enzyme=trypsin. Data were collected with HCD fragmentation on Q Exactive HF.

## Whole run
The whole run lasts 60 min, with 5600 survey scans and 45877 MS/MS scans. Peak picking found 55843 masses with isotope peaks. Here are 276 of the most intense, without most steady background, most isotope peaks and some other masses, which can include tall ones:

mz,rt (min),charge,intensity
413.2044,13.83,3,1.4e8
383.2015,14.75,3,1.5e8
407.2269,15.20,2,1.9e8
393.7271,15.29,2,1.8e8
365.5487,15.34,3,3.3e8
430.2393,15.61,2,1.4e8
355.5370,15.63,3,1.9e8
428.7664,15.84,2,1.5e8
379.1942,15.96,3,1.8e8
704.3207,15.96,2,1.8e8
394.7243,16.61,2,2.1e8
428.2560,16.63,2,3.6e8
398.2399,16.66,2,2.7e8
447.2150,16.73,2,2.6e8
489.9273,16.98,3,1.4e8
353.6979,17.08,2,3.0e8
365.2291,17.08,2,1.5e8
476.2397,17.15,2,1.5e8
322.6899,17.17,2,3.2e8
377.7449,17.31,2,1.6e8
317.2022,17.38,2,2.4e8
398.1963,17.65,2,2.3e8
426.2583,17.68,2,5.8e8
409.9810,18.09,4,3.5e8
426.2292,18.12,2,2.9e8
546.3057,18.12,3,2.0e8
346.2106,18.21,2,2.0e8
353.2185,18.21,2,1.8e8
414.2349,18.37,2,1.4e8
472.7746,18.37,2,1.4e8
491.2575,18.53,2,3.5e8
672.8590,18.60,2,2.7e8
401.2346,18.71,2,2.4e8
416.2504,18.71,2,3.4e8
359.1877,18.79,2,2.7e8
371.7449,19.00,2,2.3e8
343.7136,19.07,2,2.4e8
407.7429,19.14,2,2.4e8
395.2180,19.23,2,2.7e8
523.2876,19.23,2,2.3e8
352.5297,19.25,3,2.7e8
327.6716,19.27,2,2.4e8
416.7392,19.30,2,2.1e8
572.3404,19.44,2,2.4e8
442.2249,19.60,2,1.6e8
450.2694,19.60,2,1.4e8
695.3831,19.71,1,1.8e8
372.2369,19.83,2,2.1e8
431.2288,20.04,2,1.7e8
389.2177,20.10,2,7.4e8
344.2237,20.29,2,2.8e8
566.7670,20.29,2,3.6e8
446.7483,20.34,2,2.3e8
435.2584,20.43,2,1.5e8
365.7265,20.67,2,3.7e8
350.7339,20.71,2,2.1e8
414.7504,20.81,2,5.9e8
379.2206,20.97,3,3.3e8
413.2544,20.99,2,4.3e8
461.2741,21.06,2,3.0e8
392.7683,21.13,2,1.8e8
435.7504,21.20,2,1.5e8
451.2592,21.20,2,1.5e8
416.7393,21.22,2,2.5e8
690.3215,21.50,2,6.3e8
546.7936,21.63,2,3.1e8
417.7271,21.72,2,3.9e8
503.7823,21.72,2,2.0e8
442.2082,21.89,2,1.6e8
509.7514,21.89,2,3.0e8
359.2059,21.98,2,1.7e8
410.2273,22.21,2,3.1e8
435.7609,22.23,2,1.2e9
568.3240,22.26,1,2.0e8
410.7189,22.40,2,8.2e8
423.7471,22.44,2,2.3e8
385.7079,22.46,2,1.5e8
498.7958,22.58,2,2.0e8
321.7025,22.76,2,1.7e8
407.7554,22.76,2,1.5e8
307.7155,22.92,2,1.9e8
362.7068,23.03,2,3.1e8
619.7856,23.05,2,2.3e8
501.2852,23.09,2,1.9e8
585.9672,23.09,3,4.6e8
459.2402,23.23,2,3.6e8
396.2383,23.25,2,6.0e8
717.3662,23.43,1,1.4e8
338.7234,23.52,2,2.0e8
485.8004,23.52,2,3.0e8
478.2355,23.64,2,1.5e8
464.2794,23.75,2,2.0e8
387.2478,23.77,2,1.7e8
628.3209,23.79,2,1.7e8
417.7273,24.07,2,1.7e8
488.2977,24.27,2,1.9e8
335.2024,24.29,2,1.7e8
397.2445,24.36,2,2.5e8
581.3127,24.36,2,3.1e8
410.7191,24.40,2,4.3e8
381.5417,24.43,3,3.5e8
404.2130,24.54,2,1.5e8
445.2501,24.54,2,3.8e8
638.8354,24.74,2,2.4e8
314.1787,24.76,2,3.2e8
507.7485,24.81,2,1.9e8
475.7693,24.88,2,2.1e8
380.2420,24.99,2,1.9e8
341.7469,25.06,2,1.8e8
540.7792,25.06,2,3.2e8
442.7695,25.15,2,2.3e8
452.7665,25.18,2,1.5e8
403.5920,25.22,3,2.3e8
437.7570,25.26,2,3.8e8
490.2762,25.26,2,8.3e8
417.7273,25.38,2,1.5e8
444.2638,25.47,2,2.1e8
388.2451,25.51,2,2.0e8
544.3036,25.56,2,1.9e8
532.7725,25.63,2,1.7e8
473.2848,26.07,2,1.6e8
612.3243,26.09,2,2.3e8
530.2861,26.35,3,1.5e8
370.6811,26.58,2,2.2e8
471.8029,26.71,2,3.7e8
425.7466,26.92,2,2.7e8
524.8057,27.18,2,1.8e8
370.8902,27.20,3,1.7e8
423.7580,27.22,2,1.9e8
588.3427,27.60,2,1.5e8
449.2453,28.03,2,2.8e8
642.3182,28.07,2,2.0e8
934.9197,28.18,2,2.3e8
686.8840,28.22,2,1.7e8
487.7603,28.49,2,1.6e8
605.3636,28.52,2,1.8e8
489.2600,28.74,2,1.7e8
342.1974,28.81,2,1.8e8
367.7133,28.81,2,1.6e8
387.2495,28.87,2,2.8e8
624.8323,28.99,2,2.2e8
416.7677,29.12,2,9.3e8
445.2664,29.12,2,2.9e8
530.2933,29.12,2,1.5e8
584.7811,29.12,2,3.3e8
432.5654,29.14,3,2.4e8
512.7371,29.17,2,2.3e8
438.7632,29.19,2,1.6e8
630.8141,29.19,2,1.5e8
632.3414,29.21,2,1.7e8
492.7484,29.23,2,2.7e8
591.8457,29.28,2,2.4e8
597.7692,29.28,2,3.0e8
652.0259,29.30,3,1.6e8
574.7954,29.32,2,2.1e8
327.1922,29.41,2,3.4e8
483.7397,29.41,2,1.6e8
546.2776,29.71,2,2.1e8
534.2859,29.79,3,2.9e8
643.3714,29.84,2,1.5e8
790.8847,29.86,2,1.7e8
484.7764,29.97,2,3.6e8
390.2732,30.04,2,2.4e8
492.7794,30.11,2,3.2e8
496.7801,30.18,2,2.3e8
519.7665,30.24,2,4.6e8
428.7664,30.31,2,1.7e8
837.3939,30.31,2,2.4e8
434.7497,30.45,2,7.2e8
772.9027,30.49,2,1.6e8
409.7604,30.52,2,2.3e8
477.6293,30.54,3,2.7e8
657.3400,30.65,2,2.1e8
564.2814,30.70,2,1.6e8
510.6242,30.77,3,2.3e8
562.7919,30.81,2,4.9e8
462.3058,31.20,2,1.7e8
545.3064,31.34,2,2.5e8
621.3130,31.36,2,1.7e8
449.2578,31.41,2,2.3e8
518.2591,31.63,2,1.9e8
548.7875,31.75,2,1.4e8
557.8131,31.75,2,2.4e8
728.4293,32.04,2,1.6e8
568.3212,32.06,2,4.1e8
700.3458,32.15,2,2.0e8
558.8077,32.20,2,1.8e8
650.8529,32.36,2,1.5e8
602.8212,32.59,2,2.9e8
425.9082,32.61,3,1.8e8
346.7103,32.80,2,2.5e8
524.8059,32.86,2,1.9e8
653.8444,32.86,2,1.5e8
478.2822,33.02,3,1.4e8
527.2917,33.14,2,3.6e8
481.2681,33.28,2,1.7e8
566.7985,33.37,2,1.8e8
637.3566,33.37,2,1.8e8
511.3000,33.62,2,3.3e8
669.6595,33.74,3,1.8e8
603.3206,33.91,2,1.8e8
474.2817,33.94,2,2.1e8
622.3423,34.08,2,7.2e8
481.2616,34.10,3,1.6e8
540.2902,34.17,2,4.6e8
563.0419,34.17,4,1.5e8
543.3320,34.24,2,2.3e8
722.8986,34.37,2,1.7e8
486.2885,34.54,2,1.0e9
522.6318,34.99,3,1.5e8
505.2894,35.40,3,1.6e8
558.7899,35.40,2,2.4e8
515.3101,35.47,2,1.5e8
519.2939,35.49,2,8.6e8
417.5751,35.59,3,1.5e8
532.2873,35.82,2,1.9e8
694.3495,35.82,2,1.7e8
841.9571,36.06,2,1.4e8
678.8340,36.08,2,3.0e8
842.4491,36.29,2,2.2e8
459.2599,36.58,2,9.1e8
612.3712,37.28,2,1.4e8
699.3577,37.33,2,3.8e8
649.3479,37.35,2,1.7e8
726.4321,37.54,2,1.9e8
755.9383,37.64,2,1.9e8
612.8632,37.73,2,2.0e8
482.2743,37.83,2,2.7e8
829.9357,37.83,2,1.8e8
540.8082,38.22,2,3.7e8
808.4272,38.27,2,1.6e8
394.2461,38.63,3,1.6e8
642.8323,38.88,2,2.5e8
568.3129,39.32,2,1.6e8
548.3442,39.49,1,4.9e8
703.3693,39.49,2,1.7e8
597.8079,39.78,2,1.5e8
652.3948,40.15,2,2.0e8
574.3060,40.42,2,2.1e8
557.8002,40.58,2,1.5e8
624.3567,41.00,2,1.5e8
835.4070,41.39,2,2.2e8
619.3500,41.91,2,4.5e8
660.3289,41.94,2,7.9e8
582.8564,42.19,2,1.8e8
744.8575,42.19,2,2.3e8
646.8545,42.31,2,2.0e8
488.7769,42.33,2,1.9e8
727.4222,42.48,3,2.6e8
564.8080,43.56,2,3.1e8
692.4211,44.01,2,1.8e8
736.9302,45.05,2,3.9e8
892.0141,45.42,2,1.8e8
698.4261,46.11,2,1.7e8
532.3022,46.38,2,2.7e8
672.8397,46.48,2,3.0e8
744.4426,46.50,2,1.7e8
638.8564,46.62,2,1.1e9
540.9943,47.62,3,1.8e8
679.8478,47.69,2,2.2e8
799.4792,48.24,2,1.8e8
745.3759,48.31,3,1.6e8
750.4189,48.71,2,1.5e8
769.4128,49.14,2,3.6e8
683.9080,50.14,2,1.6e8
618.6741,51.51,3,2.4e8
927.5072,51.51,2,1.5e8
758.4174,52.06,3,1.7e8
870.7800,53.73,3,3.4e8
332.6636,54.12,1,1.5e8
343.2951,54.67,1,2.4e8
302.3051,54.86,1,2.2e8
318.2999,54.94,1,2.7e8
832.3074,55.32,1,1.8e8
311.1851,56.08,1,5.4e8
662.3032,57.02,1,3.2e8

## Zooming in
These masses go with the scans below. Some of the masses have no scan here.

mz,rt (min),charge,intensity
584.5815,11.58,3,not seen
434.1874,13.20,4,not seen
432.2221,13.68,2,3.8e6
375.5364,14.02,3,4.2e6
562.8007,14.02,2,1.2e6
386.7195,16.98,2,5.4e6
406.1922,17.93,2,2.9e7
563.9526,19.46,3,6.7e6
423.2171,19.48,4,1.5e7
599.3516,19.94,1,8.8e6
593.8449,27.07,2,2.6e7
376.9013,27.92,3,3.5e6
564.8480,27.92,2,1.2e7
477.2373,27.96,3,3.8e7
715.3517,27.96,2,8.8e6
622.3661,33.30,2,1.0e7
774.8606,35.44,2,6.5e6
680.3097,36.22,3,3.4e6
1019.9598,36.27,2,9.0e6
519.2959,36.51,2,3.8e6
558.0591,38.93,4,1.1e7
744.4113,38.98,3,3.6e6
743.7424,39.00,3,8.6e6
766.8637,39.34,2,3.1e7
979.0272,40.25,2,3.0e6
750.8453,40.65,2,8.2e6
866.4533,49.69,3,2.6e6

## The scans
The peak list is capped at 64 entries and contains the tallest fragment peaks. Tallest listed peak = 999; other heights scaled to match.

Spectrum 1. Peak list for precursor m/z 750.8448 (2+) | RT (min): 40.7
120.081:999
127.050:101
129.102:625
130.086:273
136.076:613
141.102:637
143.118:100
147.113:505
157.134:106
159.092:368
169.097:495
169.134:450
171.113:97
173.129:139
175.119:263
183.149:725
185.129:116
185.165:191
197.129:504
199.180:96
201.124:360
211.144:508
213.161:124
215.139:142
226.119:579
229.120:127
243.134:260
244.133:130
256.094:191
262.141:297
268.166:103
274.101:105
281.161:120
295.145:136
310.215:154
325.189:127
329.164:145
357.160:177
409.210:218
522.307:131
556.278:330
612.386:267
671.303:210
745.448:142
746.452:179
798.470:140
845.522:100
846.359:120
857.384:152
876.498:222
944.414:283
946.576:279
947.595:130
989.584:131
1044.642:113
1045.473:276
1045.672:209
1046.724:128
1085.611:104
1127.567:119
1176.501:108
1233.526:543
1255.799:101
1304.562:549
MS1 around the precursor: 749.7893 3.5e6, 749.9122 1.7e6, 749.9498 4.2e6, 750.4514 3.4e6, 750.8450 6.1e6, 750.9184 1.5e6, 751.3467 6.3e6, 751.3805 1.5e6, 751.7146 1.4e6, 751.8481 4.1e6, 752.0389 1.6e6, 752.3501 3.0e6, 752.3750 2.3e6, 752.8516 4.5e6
Sequence: VPAGMTSWDFFDK - 99%
Fragment ions:
imm. F: 120.081
y1-H2O: 129.102
y1-NH3: 130.086
y1: 147.113
imm. W: 159.092
a2: 169.134
b2: 197.129
int. PAG: 226.119
y2-H2O: 244.133
y2: 262.141
b3: 268.166
b4: 325.189
int. PAGM: 357.160
y3: 409.210
y4: 556.278
y5: 671.303
y6: 857.384
y7: 944.414
y8: 1045.473
y9: 1176.501
y10: 1233.526
y11: 1304.562

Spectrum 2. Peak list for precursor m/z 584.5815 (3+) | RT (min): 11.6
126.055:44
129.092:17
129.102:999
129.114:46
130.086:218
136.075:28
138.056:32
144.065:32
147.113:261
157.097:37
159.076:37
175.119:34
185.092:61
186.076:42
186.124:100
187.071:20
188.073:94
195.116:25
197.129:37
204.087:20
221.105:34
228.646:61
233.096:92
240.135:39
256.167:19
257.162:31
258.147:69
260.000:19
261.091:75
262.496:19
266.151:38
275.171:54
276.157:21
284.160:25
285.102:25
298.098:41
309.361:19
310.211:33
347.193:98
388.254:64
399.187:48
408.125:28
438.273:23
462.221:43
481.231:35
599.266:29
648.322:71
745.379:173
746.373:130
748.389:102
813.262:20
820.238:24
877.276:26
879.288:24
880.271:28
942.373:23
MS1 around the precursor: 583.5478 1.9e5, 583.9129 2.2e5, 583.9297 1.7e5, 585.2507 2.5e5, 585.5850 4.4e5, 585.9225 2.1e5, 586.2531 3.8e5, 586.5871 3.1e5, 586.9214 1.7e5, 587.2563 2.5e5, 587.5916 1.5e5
Sequence: MEM(ox)HC(cam)DGKPSVDAEK picked at isotope +2 - 95%; M(ox)EMHC(cam)DGKPSVDAEK picked at isotope +2 - 5%
Fragment ions (first sequence):
y1-H2O: 129.102
y1-NH3: 130.086
y1: 147.113
a2: 233.096
y2-H2O: 258.147
b2: 261.091
int. PSV-H2O: 266.151
y2: 276.157
int. PSV: 284.160
y3: 347.193
int. PSVD: 399.187
b3: 408.125
y4: 462.221
int. PSVDAE: 599.266
y6: 648.322
y7: 745.379
b7-CH4SO: 813.262
b6: 820.238
b7: 877.276

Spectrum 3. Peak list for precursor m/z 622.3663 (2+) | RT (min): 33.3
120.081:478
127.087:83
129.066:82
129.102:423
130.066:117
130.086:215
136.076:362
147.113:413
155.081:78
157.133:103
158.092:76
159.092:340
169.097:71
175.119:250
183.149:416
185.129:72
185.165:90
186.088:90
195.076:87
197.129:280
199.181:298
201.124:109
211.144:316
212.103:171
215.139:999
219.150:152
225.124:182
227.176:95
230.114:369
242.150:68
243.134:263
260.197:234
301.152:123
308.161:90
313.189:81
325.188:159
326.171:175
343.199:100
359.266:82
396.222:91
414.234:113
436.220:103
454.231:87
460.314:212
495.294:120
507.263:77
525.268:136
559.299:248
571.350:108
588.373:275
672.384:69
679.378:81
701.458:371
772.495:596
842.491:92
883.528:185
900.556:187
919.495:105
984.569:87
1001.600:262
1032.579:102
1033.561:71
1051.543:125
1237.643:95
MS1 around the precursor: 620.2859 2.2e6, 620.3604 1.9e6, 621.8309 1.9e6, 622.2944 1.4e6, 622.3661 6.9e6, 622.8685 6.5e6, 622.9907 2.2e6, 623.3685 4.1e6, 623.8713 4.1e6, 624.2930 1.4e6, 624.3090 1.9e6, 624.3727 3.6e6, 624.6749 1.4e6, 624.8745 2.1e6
Sequence: ELTQAIQTVLK - 99%
Fragment ions:
y1-H2O: 129.102
y1-NH3: 130.086
y1: 147.113
int. AI-CO: 157.133
int. AI: 185.129
int. TV: 201.124
int. TQ-H2O: 212.103
a2: 215.139
b2-H2O: 225.124
int. TQ: 230.114
int. IQ: 242.150
b2: 243.134
y2: 260.197
int. TQA: 301.152
int. QAI: 313.189
int. LTQ-H2O: 325.188
b3-H2O: 326.171
int. LTQ: 343.199
y3: 359.266
int. LTQA: 414.234
b4-H2O: 454.231
y4: 460.314
b5-H2O: 525.268
y5-NH3: 571.350
y5: 588.373
y6: 701.458
y7: 772.495
y8-NH3: 883.528
y8: 900.556
y9-NH3: 984.569
y9: 1001.600

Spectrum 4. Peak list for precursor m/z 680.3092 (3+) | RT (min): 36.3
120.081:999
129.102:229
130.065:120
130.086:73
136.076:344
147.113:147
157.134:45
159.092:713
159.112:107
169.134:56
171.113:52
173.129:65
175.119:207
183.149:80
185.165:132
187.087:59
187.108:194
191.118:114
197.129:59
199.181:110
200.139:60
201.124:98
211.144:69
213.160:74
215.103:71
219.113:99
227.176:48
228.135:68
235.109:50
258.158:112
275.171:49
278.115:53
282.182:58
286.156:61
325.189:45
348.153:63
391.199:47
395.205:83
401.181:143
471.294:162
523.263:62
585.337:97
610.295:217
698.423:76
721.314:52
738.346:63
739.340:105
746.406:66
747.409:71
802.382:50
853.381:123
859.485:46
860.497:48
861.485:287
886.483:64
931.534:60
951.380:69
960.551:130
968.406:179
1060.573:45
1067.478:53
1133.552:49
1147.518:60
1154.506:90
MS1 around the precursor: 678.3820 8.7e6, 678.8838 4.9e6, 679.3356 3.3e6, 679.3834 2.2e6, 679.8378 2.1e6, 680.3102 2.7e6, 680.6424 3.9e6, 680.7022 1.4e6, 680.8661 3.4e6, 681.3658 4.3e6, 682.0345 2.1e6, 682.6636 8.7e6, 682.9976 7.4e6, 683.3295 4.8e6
Sequence: FAEYNLFSVDNESQGYR - 99%
Fragment ions:
imm. F: 120.081
imm. Y: 136.076
y1: 175.119
a2: 191.118
b2: 219.113
b3: 348.153
int. YNL: 391.199
y3: 395.205
y4: 523.263
y5: 610.295
b6-NH3: 721.314
b6: 738.346
y6: 739.340
y7: 853.381
y8-NH3: 951.380
y8: 968.406
y9: 1067.478
y10: 1154.506

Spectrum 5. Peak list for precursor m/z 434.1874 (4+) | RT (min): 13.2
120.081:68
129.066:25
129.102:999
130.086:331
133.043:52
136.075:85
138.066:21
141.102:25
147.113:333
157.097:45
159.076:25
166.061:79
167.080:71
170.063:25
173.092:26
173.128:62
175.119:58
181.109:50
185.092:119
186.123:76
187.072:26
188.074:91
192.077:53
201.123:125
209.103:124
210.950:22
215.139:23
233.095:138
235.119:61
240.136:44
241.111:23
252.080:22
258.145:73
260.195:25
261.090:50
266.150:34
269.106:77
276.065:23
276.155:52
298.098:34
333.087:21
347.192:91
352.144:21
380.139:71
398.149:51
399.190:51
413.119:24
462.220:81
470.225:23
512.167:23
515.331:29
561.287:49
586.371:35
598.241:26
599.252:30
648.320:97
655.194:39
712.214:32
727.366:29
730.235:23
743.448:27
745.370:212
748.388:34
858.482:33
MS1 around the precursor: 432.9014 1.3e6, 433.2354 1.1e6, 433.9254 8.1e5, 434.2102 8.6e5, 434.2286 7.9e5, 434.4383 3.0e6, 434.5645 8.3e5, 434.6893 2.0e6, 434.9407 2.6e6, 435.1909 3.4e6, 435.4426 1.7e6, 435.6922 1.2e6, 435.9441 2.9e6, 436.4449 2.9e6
Sequence: MEMHC(cam)DGKPSVDAEK - 99%
Fragment ions:
y1-H2O: 129.102
y1-NH3: 130.086
imm. C(cam): 133.043
y1: 147.113
a2: 233.095
y2-H2O: 258.145
b2: 261.090
y2: 276.155
int. C(cam)DG: 333.087
y3: 347.192
int. EMH-H2O: 380.139
int. EMH: 398.149
y4: 462.220
int. PSVDA: 470.225
y5: 561.287
y6: 648.320
y7-H2O: 727.366
y7: 745.370

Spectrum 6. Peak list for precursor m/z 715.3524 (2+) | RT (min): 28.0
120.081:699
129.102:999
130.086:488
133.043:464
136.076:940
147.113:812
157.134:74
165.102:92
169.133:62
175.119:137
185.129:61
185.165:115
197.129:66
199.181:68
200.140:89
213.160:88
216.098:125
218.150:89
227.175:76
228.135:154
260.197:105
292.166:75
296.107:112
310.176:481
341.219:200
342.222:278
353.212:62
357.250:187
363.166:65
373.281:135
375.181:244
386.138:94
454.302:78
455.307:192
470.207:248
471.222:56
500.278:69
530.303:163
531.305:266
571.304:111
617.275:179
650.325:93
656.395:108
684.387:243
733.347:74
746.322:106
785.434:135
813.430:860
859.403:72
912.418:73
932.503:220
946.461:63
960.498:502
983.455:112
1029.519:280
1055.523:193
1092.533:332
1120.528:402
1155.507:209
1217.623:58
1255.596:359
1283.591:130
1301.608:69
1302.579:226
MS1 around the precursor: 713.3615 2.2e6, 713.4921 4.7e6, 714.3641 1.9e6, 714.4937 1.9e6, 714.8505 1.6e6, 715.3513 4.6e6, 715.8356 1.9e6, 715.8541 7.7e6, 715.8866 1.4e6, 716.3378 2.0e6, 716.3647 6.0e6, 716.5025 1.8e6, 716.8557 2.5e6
Sequence: MSRPVIEFC(cam)YK - 99%
Fragment ions:
imm. F: 120.081
y1-H2O: 129.102
y1-NH3: 130.086
imm. C(cam): 133.043
imm. Y: 136.076
y1: 147.113
int. PV-CO: 169.133
int. VI-CO: 185.165
int. PV: 197.129
int. VI: 213.160
y2-H2O: 292.166
y2: 310.176
b3: 375.181
y3: 470.207
y7-NH3^2: 471.222
b5: 571.304
y4: 617.275
a6: 656.395
b6: 684.387
y5: 746.322
a7: 785.434
b7: 813.430
y6: 859.403
a8: 932.503
b8: 960.498
y8: 1055.523
a9: 1092.533
b9: 1120.528
a10: 1255.596
b10: 1283.591

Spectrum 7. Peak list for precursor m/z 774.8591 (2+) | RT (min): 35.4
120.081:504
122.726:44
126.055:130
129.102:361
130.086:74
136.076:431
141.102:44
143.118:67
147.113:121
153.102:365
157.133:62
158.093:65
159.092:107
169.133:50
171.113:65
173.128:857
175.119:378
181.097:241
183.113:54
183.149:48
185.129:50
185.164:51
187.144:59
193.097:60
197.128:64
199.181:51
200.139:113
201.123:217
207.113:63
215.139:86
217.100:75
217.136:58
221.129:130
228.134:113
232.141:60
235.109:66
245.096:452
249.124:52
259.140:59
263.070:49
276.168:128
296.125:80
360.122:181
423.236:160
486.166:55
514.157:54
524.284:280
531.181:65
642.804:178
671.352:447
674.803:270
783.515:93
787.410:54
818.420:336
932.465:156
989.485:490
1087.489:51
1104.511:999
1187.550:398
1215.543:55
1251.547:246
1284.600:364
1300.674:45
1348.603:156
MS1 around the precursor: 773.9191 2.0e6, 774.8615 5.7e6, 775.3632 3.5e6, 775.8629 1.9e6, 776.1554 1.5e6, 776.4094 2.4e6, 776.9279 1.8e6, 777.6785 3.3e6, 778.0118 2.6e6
Sequence: TVPM(ox)DGNFFTFTR - 99%
Fragment ions:
imm. F: 120.081
y1-NH3: 158.093
int. VP-CO: 169.133
a2: 173.128
y1: 175.119
b2-H2O: 183.113
int. VP: 197.128
b2: 201.123
int. PM(ox)-CO: 217.100
int. FT-CO: 221.129
int. PM(ox): 245.096
int. FT: 249.124
y2-NH3: 259.140
int. M(ox)D: 263.070
y2: 276.168
int. PM(ox)D: 360.122
y3: 423.236
y4: 524.284
y11-CH4SO^2: 642.804
y5: 671.352
y11^2: 674.803
y6: 818.420
y7: 932.465
y8: 989.485
y9-NH3: 1087.489
y9: 1104.511
y10-CH4SO: 1187.550
y10: 1251.547
y11-CH4SO: 1284.600
y11: 1348.603

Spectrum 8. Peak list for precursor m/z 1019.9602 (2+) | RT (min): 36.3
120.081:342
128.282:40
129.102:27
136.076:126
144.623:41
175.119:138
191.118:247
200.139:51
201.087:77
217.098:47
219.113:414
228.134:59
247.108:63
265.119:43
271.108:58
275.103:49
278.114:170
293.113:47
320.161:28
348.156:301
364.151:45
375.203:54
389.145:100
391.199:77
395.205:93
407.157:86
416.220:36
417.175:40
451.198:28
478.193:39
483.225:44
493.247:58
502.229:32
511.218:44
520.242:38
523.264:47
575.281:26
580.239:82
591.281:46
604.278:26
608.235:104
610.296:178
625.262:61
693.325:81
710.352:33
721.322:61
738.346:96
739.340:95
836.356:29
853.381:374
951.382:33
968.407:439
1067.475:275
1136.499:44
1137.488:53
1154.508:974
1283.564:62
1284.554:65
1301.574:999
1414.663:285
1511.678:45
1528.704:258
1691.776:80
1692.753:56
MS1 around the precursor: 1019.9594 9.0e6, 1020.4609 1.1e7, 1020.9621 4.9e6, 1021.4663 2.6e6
Same neutral mass as scan 4, at another charge and at about the same time. Recurring here: scan 4's y3, y4, y5, y6, y7, y8, y9 and y10.
Sequence: FAEYNLFSVDNESQGYR - 99%
Fragment ions:
imm. F: 120.081
imm. Y: 136.076
y1: 175.119
a2: 191.118
int. NL-CO: 200.139
int. AE: 201.087
b2: 219.113
int. NL: 228.134
int. EY-CO: 265.119
int. EY-H2O: 275.103
int. YN: 278.114
int. EY: 293.113
a3: 320.161
b3: 348.156
int. AEY: 364.151
int. NLF: 375.203
int. EYN-H2O: 389.145
int. YNL: 391.199
y3: 395.205
int. EYN: 407.157
int. AEYN: 478.193
a4: 483.225
b4: 511.218
int. EYNL: 520.242
y4: 523.264
b5-NH3: 608.235
y5: 610.296
b5: 625.262
a6: 710.352
b6-NH3: 721.322
b6: 738.346
y6: 739.340
y7-NH3: 836.356
y7: 853.381
y8-NH3: 951.382
y8: 968.407
y9: 1067.475
y10-H2O: 1136.499
y10-NH3: 1137.488
y10: 1154.508
b11-NH3: 1283.564
y11-NH3: 1284.554
y11: 1301.574
y12: 1414.663
y13-NH3: 1511.678
y13: 1528.704
y14: 1691.776

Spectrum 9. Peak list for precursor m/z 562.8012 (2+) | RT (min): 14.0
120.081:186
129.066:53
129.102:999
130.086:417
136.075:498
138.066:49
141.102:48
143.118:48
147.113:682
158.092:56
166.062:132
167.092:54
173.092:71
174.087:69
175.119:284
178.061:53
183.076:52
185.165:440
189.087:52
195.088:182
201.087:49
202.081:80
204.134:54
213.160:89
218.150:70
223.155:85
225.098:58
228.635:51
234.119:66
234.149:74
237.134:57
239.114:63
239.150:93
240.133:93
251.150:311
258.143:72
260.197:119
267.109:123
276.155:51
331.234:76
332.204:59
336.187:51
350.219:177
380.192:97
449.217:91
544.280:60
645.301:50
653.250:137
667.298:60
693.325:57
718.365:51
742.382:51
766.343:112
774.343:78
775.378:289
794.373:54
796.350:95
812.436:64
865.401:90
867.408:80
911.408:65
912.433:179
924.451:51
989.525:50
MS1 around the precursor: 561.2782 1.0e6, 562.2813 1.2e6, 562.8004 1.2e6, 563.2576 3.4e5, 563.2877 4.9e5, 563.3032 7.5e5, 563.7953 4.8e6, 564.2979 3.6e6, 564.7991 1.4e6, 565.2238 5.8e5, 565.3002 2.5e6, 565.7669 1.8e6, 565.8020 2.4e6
Sequence: LVHGEEEALK - 99%
Fragment ions:
y1-H2O: 129.102
y1-NH3: 130.086
y1: 147.113
a2: 185.165
b2: 213.160
y2: 260.197
y3: 331.234
b3-H2O: 332.204
b3: 350.219
y6: 718.365
y7: 775.378
b7: 794.373
b8: 865.401
y8: 912.433

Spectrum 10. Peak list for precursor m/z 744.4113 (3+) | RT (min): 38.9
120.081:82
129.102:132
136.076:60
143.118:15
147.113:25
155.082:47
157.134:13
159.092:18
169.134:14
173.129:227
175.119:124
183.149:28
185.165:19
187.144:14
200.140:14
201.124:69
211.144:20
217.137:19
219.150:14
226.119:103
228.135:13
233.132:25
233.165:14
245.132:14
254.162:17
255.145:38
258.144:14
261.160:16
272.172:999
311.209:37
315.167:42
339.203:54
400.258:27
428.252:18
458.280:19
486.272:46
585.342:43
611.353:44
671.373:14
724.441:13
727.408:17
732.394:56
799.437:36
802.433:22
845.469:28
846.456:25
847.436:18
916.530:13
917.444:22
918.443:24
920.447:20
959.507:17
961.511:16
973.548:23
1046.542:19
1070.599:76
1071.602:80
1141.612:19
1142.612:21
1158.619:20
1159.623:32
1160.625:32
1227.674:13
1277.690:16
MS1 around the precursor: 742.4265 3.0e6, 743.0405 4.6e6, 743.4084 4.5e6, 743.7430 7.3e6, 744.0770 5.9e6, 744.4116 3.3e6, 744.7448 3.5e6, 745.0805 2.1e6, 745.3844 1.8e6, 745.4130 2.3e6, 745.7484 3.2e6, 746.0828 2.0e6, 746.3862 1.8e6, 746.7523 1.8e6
Sequence: SLGGIKDMDKLPGALFVVDPR picked at isotope +3 - 99%
Fragment ions:
imm. F: 120.081
int. PG: 155.082
a2: 173.129
y1: 175.119
int. LP-CO: 183.149
b2: 201.124
int. LP: 211.144
int. PGA: 226.119
int. LGG: 228.135
int. LF-CO: 233.165
y2-H2O: 254.162
y2-NH3: 255.145
b3: 258.144
int. LF: 261.160
y2: 272.172
b4: 315.167
int. LPGA: 339.203
a5: 400.258
b5: 428.252
y4: 486.272
y5: 585.342
b7: 671.373
y8: 916.530
b9: 917.444
b9 13C: 918.443
y9: 973.548
y10: 1070.599
y10 13C: 1071.602
b11: 1158.619
b11 13C: 1159.623
b11 13C2: 1160.625

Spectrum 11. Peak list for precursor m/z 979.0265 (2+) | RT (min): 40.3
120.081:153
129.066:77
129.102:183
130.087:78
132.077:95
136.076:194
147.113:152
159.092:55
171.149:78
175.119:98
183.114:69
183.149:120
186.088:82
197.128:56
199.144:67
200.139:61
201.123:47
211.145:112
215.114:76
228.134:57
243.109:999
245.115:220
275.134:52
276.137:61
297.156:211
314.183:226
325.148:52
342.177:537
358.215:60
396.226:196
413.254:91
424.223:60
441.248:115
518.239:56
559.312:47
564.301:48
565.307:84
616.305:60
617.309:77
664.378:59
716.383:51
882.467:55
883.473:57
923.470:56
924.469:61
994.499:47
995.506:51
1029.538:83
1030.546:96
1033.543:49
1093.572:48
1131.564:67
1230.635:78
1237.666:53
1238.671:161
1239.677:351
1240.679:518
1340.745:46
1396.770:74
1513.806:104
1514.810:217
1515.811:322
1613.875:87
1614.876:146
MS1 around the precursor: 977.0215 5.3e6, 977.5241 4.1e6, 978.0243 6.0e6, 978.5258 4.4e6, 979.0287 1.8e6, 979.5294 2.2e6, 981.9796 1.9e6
Sequence: LGLVDEVVEENTVEAAIR picked at isotope +1 - 50%
Fragment ions:
y1: 175.119
y4-NH3: 413.254
y5: 559.312
y10: 1131.564
y11: 1230.635

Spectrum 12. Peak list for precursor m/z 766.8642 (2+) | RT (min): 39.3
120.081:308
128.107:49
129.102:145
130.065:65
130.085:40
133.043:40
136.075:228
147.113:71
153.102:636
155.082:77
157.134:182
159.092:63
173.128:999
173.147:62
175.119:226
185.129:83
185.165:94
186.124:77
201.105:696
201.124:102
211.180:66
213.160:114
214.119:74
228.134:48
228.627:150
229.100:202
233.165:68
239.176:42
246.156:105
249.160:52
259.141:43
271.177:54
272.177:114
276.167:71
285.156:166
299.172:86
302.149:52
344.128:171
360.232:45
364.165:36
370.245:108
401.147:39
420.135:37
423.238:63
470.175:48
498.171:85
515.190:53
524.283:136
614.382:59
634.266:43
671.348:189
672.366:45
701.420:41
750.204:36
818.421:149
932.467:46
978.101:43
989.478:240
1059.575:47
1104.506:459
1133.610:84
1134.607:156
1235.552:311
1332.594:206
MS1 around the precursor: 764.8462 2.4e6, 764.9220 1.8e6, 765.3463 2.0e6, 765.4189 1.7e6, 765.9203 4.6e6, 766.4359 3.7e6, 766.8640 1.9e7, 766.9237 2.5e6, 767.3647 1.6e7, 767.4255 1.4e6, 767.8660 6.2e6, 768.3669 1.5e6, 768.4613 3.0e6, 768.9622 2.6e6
Compared with scan 7, this peptide measures about 15.99 Da lighter. Recurring here: that scan's y2, y3, y4, y5, y6, y7, y8 and y9. Moved by the same mass: scan 7's y10 to 1235.552, y11 to 1332.594.
Sequence: TVPMDGNFFTFTR - 99%
Fragment ions:
imm. F: 120.081
a2: 173.128
y1: 175.119
int. PM-CO: 201.105
b2: 201.124
int. PM: 229.100
y2-NH3: 259.141
y2: 276.167
int. PMD: 344.128
int. PMDG: 401.147
y3: 423.238
int. PMDGN: 515.190
y4: 524.283
y5: 671.348
y6: 818.421
y7: 932.467
y8: 989.478
y9: 1104.506
y10: 1235.552
y11: 1332.594

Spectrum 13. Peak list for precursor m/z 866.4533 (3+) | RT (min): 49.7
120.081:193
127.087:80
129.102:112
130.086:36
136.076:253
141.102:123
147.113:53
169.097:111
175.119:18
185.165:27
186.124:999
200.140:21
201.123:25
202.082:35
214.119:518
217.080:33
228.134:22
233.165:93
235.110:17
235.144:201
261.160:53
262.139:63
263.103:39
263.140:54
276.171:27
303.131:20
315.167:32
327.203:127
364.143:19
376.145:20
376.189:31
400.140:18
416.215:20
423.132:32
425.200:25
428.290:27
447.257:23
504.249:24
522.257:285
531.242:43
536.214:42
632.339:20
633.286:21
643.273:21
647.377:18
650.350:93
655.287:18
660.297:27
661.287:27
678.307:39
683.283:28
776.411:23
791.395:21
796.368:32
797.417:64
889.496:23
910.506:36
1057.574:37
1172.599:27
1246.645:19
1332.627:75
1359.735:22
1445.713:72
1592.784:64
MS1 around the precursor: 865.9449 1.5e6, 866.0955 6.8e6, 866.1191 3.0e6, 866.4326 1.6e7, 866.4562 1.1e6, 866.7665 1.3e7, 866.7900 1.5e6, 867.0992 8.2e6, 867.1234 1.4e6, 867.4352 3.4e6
Sequence: YVTGTDLLDMKLEDILESINSVK picked at isotope +1 - 90%
Fragment ions:
y1-H2O: 129.102
y1-NH3: 130.086
imm. Y: 136.076
y1: 147.113
a2: 235.144
b2: 263.140
int. SIN: 315.167
y4: 447.257
b5-H2O: 504.249
b5: 522.257
y6: 647.377
y7: 776.411
y8: 889.496
y11: 1246.645
y12: 1359.735

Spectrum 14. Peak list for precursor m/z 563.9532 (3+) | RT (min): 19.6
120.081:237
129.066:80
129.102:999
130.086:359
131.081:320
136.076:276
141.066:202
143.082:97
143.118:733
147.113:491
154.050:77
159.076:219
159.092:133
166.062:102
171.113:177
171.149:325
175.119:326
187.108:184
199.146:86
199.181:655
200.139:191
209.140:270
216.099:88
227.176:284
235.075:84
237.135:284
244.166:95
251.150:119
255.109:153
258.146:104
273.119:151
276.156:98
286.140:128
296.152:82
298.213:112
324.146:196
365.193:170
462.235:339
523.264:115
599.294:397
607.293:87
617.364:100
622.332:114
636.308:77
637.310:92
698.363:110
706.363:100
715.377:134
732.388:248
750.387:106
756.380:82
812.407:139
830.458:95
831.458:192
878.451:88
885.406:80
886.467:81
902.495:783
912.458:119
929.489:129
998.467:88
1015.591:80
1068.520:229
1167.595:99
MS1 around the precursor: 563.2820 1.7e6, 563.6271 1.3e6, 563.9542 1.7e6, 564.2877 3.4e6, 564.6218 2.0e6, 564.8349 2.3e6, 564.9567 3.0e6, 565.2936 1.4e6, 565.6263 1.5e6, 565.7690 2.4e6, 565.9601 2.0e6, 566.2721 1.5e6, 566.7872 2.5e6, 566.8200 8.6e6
Sequence: GTNIHVGAQNVHWEK - 99%
Fragment ions:
y1-H2O: 129.102
y1-NH3: 130.086
a2: 131.081
b2-H2O: 141.066
y1: 147.113
b2: 159.076
imm. W: 159.092
b3-H2O: 255.109
y2-H2O: 258.146
b3: 273.119
y2: 276.156
int. NIH: 365.193
y3: 462.235
b5: 523.264
y4: 599.294
b6: 622.332
y5: 698.363
b8: 750.387
y6: 812.407
b9: 878.451
y9: 1068.520
y10: 1167.595
Probable second peptide in the scan: IIAVDINKDK (2+, m/z 564.84): b2 227.176, b3 298.213, y5 617.364, y6 732.388, y7 831.458, y8 902.495

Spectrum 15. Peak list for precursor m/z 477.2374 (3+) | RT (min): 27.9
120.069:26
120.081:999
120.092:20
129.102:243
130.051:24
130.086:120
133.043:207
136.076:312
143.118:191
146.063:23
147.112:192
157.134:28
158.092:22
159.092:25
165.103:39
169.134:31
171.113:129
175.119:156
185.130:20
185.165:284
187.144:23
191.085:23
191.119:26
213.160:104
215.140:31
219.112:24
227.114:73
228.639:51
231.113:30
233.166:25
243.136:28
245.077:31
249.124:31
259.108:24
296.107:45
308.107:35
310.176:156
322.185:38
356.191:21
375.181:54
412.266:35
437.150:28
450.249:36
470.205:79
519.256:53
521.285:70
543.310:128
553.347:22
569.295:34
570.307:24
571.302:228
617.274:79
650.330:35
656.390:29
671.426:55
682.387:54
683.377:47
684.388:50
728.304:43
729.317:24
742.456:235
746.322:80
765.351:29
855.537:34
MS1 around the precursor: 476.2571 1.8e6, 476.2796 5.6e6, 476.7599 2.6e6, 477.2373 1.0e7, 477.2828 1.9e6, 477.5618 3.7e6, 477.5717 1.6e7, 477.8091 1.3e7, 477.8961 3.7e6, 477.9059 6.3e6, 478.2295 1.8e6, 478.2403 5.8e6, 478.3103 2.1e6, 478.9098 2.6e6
The same neutral mass as scan 6, at another charge and at about the same time. The peaks in common include scan 6's b3, b5, b6, y1, y2, y3, y4 and y5.
Sequence: MSRPVIEFC(cam)YK - 99%
Fragment ions:
imm. F: 120.081
y1-H2O: 129.102
y1-NH3: 130.086
imm. C(cam): 133.043
imm. Y: 136.076
y1: 147.112
int. VI-CO: 185.165
a2: 191.085
int. VI: 213.160
int. IE-CO: 215.140
int. IE: 243.136
int. FC(cam): 308.107
y2: 310.176
b3: 375.181
int. EFC(cam): 437.150
y3: 470.205
y8-H2O^2: 519.256
a5: 543.310
b5: 571.302
y4: 617.274
a6: 656.390
b6: 684.388
y5-H2O: 728.304
y5: 746.322

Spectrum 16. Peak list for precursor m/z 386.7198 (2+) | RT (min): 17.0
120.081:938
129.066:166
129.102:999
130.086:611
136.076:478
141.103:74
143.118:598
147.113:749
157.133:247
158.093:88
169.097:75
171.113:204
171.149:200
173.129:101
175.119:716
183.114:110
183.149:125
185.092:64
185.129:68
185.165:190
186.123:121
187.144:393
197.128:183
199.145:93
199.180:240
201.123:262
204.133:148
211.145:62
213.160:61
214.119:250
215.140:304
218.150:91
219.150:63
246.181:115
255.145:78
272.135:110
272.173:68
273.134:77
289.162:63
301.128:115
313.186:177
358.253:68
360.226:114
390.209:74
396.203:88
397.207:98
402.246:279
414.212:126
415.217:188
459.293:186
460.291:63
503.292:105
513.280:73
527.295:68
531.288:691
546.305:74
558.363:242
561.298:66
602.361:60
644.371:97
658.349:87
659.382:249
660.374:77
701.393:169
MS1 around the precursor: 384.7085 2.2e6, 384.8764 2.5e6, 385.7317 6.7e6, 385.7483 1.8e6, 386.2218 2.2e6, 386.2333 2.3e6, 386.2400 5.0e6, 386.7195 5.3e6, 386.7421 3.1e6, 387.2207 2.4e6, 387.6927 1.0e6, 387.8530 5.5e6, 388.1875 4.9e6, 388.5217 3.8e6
Sequence: AGIEINR - 90%; AGLEINR - 5%
Fragment ions (first sequence):
b2: 129.066
y1-NH3: 158.093
y1: 175.119
y2-NH3: 272.135
y2: 289.162
y3: 402.246
y4-H2O: 513.280
y4: 531.288
y5: 644.371
y6: 701.393

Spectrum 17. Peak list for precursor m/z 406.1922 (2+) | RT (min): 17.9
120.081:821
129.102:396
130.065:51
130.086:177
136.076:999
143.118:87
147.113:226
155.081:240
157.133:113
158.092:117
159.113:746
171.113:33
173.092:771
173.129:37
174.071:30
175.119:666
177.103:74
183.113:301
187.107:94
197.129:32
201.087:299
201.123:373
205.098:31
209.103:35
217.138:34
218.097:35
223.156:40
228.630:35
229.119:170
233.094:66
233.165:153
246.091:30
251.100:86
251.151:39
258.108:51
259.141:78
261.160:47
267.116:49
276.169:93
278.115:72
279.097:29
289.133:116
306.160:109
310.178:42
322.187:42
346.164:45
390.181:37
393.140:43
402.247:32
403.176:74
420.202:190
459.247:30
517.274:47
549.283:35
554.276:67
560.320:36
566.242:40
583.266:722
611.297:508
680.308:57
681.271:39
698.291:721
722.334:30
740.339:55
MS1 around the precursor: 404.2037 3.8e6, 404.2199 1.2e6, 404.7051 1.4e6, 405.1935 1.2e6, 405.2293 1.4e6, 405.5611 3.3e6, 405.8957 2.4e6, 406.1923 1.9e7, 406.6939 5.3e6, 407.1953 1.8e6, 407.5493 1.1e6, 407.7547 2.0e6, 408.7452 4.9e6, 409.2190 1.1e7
Sequence: AEGFMTR - 95%
Fragment ions:
imm. F: 120.081
y1-NH3: 158.092
a2: 173.092
y1: 175.119
b2: 201.087
b3: 258.108
y2-NH3: 259.141
y2: 276.169
y3-NH3: 390.181
y4: 554.276
y5: 611.297
y6-H2O: 722.334
y6: 740.339

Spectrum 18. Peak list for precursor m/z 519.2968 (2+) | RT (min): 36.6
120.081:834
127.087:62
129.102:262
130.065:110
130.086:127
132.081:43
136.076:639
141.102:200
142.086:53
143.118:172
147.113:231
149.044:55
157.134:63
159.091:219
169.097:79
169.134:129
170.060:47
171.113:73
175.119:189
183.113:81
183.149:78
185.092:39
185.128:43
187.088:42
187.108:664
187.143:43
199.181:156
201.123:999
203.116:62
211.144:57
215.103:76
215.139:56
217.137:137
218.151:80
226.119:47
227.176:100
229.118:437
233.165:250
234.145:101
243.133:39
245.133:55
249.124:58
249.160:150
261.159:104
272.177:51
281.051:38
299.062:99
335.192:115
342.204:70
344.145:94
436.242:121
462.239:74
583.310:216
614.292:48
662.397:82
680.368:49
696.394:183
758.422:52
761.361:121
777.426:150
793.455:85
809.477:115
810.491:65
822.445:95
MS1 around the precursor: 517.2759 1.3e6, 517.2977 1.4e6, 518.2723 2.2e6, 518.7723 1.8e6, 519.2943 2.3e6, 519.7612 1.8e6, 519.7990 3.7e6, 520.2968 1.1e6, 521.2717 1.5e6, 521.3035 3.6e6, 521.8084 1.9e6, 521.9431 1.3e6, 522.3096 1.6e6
Sequence: DLLLFTTSK - 99%
Fragment ions:
imm. F: 120.081
y1-H2O: 129.102
y1-NH3: 130.086
y1: 147.113
a2: 201.123
b2: 229.118
y2: 234.145
y3: 335.192
b3: 342.204
y4: 436.242
y5: 583.310
y6: 696.394
y7: 809.477

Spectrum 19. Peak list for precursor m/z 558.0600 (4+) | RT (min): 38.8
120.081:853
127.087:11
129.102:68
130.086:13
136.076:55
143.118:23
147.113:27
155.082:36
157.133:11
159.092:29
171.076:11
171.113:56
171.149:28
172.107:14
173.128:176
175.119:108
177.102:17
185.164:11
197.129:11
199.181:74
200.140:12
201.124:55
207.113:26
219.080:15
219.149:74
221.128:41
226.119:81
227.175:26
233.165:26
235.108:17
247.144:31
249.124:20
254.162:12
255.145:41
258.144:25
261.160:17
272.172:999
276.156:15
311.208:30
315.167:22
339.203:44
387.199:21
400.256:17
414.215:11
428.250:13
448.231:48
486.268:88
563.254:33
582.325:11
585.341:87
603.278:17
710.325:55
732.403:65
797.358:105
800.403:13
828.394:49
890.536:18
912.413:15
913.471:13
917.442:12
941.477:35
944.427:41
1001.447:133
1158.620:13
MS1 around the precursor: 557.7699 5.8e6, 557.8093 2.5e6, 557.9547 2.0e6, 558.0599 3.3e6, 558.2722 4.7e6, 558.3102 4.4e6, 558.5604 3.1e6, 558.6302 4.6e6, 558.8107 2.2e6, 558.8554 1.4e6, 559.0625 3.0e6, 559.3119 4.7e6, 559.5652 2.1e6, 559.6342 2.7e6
Sequence: SLGGIKDMDKLPGALFVVDPR picked at isotope +1 - 99%
Fragment ions:
imm. F: 120.081
int. PG-CO: 127.087
int. LG-CO: 143.118
int. PG: 155.082
int. LG: 171.113
a2: 173.128
y1: 175.119
b2: 201.124
int. FV-CO: 219.149
int. PGA: 226.119
int. LF-CO: 233.165
int. FV: 247.144
y2-H2O: 254.162
y2-NH3: 255.145
b3: 258.144
int. LF: 261.160
y2: 272.172
b4: 315.167
int. LPGA: 339.203
y3: 387.199
a5: 400.256
b5: 428.250
y4: 486.268
y5: 585.341
y6: 732.403
b9: 917.442
b11: 1158.620

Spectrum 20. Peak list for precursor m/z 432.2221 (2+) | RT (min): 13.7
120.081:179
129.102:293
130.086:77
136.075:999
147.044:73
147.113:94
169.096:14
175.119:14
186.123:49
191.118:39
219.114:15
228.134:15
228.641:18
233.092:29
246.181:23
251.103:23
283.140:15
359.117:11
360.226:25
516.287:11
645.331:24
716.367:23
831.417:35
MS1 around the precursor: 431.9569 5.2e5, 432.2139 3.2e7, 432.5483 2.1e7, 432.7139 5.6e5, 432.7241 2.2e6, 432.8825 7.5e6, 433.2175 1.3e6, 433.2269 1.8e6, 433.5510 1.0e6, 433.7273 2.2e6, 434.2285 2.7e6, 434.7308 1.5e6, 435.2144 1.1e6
Sequence: FAENVQR - 90%
Fragment ions:
imm. F: 120.081
y1: 175.119
a2: 191.118
b2: 219.114
y4: 516.287
y5: 645.331
y6: 716.367

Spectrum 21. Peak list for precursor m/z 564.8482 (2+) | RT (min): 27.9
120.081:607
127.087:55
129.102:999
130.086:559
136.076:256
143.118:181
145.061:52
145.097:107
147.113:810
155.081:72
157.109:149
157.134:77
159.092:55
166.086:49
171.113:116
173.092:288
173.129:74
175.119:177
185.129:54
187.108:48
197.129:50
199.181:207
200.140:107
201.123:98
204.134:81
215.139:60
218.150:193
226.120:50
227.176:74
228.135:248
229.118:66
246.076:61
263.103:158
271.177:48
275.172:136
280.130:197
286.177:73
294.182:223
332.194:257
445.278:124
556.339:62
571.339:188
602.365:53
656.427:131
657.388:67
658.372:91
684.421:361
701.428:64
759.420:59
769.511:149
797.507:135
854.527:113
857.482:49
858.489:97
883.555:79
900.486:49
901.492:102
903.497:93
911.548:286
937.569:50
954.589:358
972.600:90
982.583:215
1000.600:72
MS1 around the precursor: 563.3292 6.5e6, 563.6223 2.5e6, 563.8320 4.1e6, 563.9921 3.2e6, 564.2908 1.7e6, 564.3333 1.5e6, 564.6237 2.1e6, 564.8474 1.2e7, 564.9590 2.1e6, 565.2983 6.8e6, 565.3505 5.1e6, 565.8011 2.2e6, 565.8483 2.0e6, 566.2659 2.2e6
Sequence: RPFVAIIGGAK - 99%
Fragment ions:
imm. F: 120.081
y1-H2O: 129.102
y1-NH3: 130.086
int. VA-CO: 143.118
y1: 147.113
int. AI-CO: 157.134
int. VA: 171.113
int. AI: 185.129
int. II-CO: 199.181
y2-H2O: 200.140
y2-NH3: 201.123
y2: 218.150
int. II: 227.176
int. IGG: 228.135
y3: 275.172
y4: 332.194
y5: 445.278
p-NH3^2: 556.339
b5: 571.339
a6: 656.427
b6: 684.421
a7: 769.511
b7: 797.507
b8: 854.527
a9: 883.555
b9: 911.548
a10: 954.589
b10: 982.583

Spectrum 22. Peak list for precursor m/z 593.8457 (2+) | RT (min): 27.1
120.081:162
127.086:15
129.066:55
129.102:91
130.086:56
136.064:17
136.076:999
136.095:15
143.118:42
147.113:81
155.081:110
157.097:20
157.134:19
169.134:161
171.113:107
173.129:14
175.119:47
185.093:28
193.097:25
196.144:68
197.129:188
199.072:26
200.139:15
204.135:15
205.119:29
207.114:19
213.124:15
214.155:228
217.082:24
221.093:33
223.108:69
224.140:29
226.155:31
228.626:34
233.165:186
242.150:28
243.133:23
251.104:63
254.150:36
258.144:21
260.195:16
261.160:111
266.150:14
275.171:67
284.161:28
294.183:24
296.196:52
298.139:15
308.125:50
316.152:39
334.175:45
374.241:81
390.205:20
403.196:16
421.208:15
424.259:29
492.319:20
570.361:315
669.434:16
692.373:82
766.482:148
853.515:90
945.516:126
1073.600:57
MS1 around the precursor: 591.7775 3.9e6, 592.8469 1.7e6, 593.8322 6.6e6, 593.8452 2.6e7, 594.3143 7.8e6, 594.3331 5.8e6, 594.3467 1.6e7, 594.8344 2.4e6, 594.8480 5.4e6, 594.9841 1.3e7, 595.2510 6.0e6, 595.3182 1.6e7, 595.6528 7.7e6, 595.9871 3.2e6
Sequence: IGYSPVPVVGAK - 99%
Fragment ions:
int. GA: 129.066
y1-H2O: 129.102
y1-NH3: 130.086
imm. Y: 136.076
a2: 143.118
y1: 147.113
int. VG: 157.097
int. PV-CO: 169.134
b2: 171.113
int. SP: 185.093
int. GY-CO: 193.097
int. PV: 197.129
y2-H2O: 200.139
int. GY: 221.093
int. YS-CO: 223.108
int. YS: 251.104
y3-NH3: 258.144
int. SPV-H2O: 266.150
y3: 275.171
int. SPV: 284.161
int. PVP: 294.183
int. VPV: 296.196
int. GYS: 308.125
b3: 334.175
y4: 374.241
b4-H2O: 403.196
b4: 421.208
int. PVVGA: 424.259
int. PVPVV: 492.319
y6: 570.361
y7: 669.434
y8: 766.482
y9: 853.515
y11: 1073.600

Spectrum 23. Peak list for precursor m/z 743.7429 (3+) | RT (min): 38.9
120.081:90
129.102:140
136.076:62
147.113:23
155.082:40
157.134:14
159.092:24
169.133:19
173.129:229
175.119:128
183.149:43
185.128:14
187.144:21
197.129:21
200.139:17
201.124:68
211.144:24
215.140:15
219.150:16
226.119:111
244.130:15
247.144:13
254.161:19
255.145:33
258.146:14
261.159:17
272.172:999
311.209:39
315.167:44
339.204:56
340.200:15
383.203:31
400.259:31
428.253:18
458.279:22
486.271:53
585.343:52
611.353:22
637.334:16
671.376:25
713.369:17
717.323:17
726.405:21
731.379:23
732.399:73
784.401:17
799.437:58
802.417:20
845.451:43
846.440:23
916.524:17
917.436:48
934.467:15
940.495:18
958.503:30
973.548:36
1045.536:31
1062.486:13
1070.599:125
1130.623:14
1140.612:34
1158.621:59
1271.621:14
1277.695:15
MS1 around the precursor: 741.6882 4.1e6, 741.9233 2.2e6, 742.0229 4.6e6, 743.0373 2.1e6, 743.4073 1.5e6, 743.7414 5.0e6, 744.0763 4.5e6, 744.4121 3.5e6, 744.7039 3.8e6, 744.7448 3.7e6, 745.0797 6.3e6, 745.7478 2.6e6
Sequence: SLGGIKDMDKLPGALFVVDPR picked at isotope +1 - 99%
Fragment ions:
imm. F: 120.081
int. PG: 155.082
int. AL-CO: 157.134
a2: 173.129
y1: 175.119
int. LP-CO: 183.149
int. AL: 185.128
b2: 201.124
int. LP: 211.144
int. FV-CO: 219.150
int. PGA: 226.119
int. KD: 244.130
int. FV: 247.144
y2-H2O: 254.161
y2-NH3: 255.145
b3: 258.146
int. LF: 261.159
y2: 272.172
b4: 315.167
int. LPGA: 339.204
a5: 400.259
b5: 428.253
y4: 486.271
y5: 585.343
b7: 671.376
y6: 732.399
b8-H2O: 784.401
b8: 802.417
y8: 916.524
b9: 917.436
y9: 973.548
b10: 1045.536
y10: 1070.599
a11: 1130.623
b11-H2O: 1140.612
b11: 1158.621

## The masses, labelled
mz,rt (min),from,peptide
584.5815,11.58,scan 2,MEM(ox)HC(cam)DGKPSVDAEK picked at isotope +2 (site uncertain)
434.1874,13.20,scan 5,MEMHC(cam)DGKPSVDAEK
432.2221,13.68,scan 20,FAENVQR
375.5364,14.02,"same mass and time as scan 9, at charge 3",LVHGEEEALK
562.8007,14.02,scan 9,LVHGEEEALK
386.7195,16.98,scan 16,AGIEINR
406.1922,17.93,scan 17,AEGFMTR
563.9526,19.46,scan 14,GTNIHVGAQNVHWEK
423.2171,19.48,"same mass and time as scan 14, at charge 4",GTNIHVGAQNVHWEK
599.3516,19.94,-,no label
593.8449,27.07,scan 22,IGYSPVPVVGAK
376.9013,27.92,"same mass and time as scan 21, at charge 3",RPFVAIIGGAK
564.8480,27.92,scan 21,RPFVAIIGGAK
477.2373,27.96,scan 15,MSRPVIEFC(cam)YK
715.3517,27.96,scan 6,MSRPVIEFC(cam)YK
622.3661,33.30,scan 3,ELTQAIQTVLK
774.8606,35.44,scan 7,TVPM(ox)DGNFFTFTR
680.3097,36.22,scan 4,FAEYNLFSVDNESQGYR
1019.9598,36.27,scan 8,FAEYNLFSVDNESQGYR
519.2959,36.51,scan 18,DLLLFTTSK
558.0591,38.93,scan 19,SLGGIKDMDKLPGALFVVDPR picked at isotope +1
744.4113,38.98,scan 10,SLGGIKDMDKLPGALFVVDPR picked at isotope +3
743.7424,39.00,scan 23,SLGGIKDMDKLPGALFVVDPR picked at isotope +1
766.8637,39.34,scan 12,TVPMDGNFFTFTR
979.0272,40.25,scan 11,LGLVDEVVEENTVEAAIR picked at isotope +1 (uncertain)
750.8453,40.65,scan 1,VPAGMTSWDFFDK
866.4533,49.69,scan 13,YVTGTDLLDMKLEDILESINSVK picked at isotope +1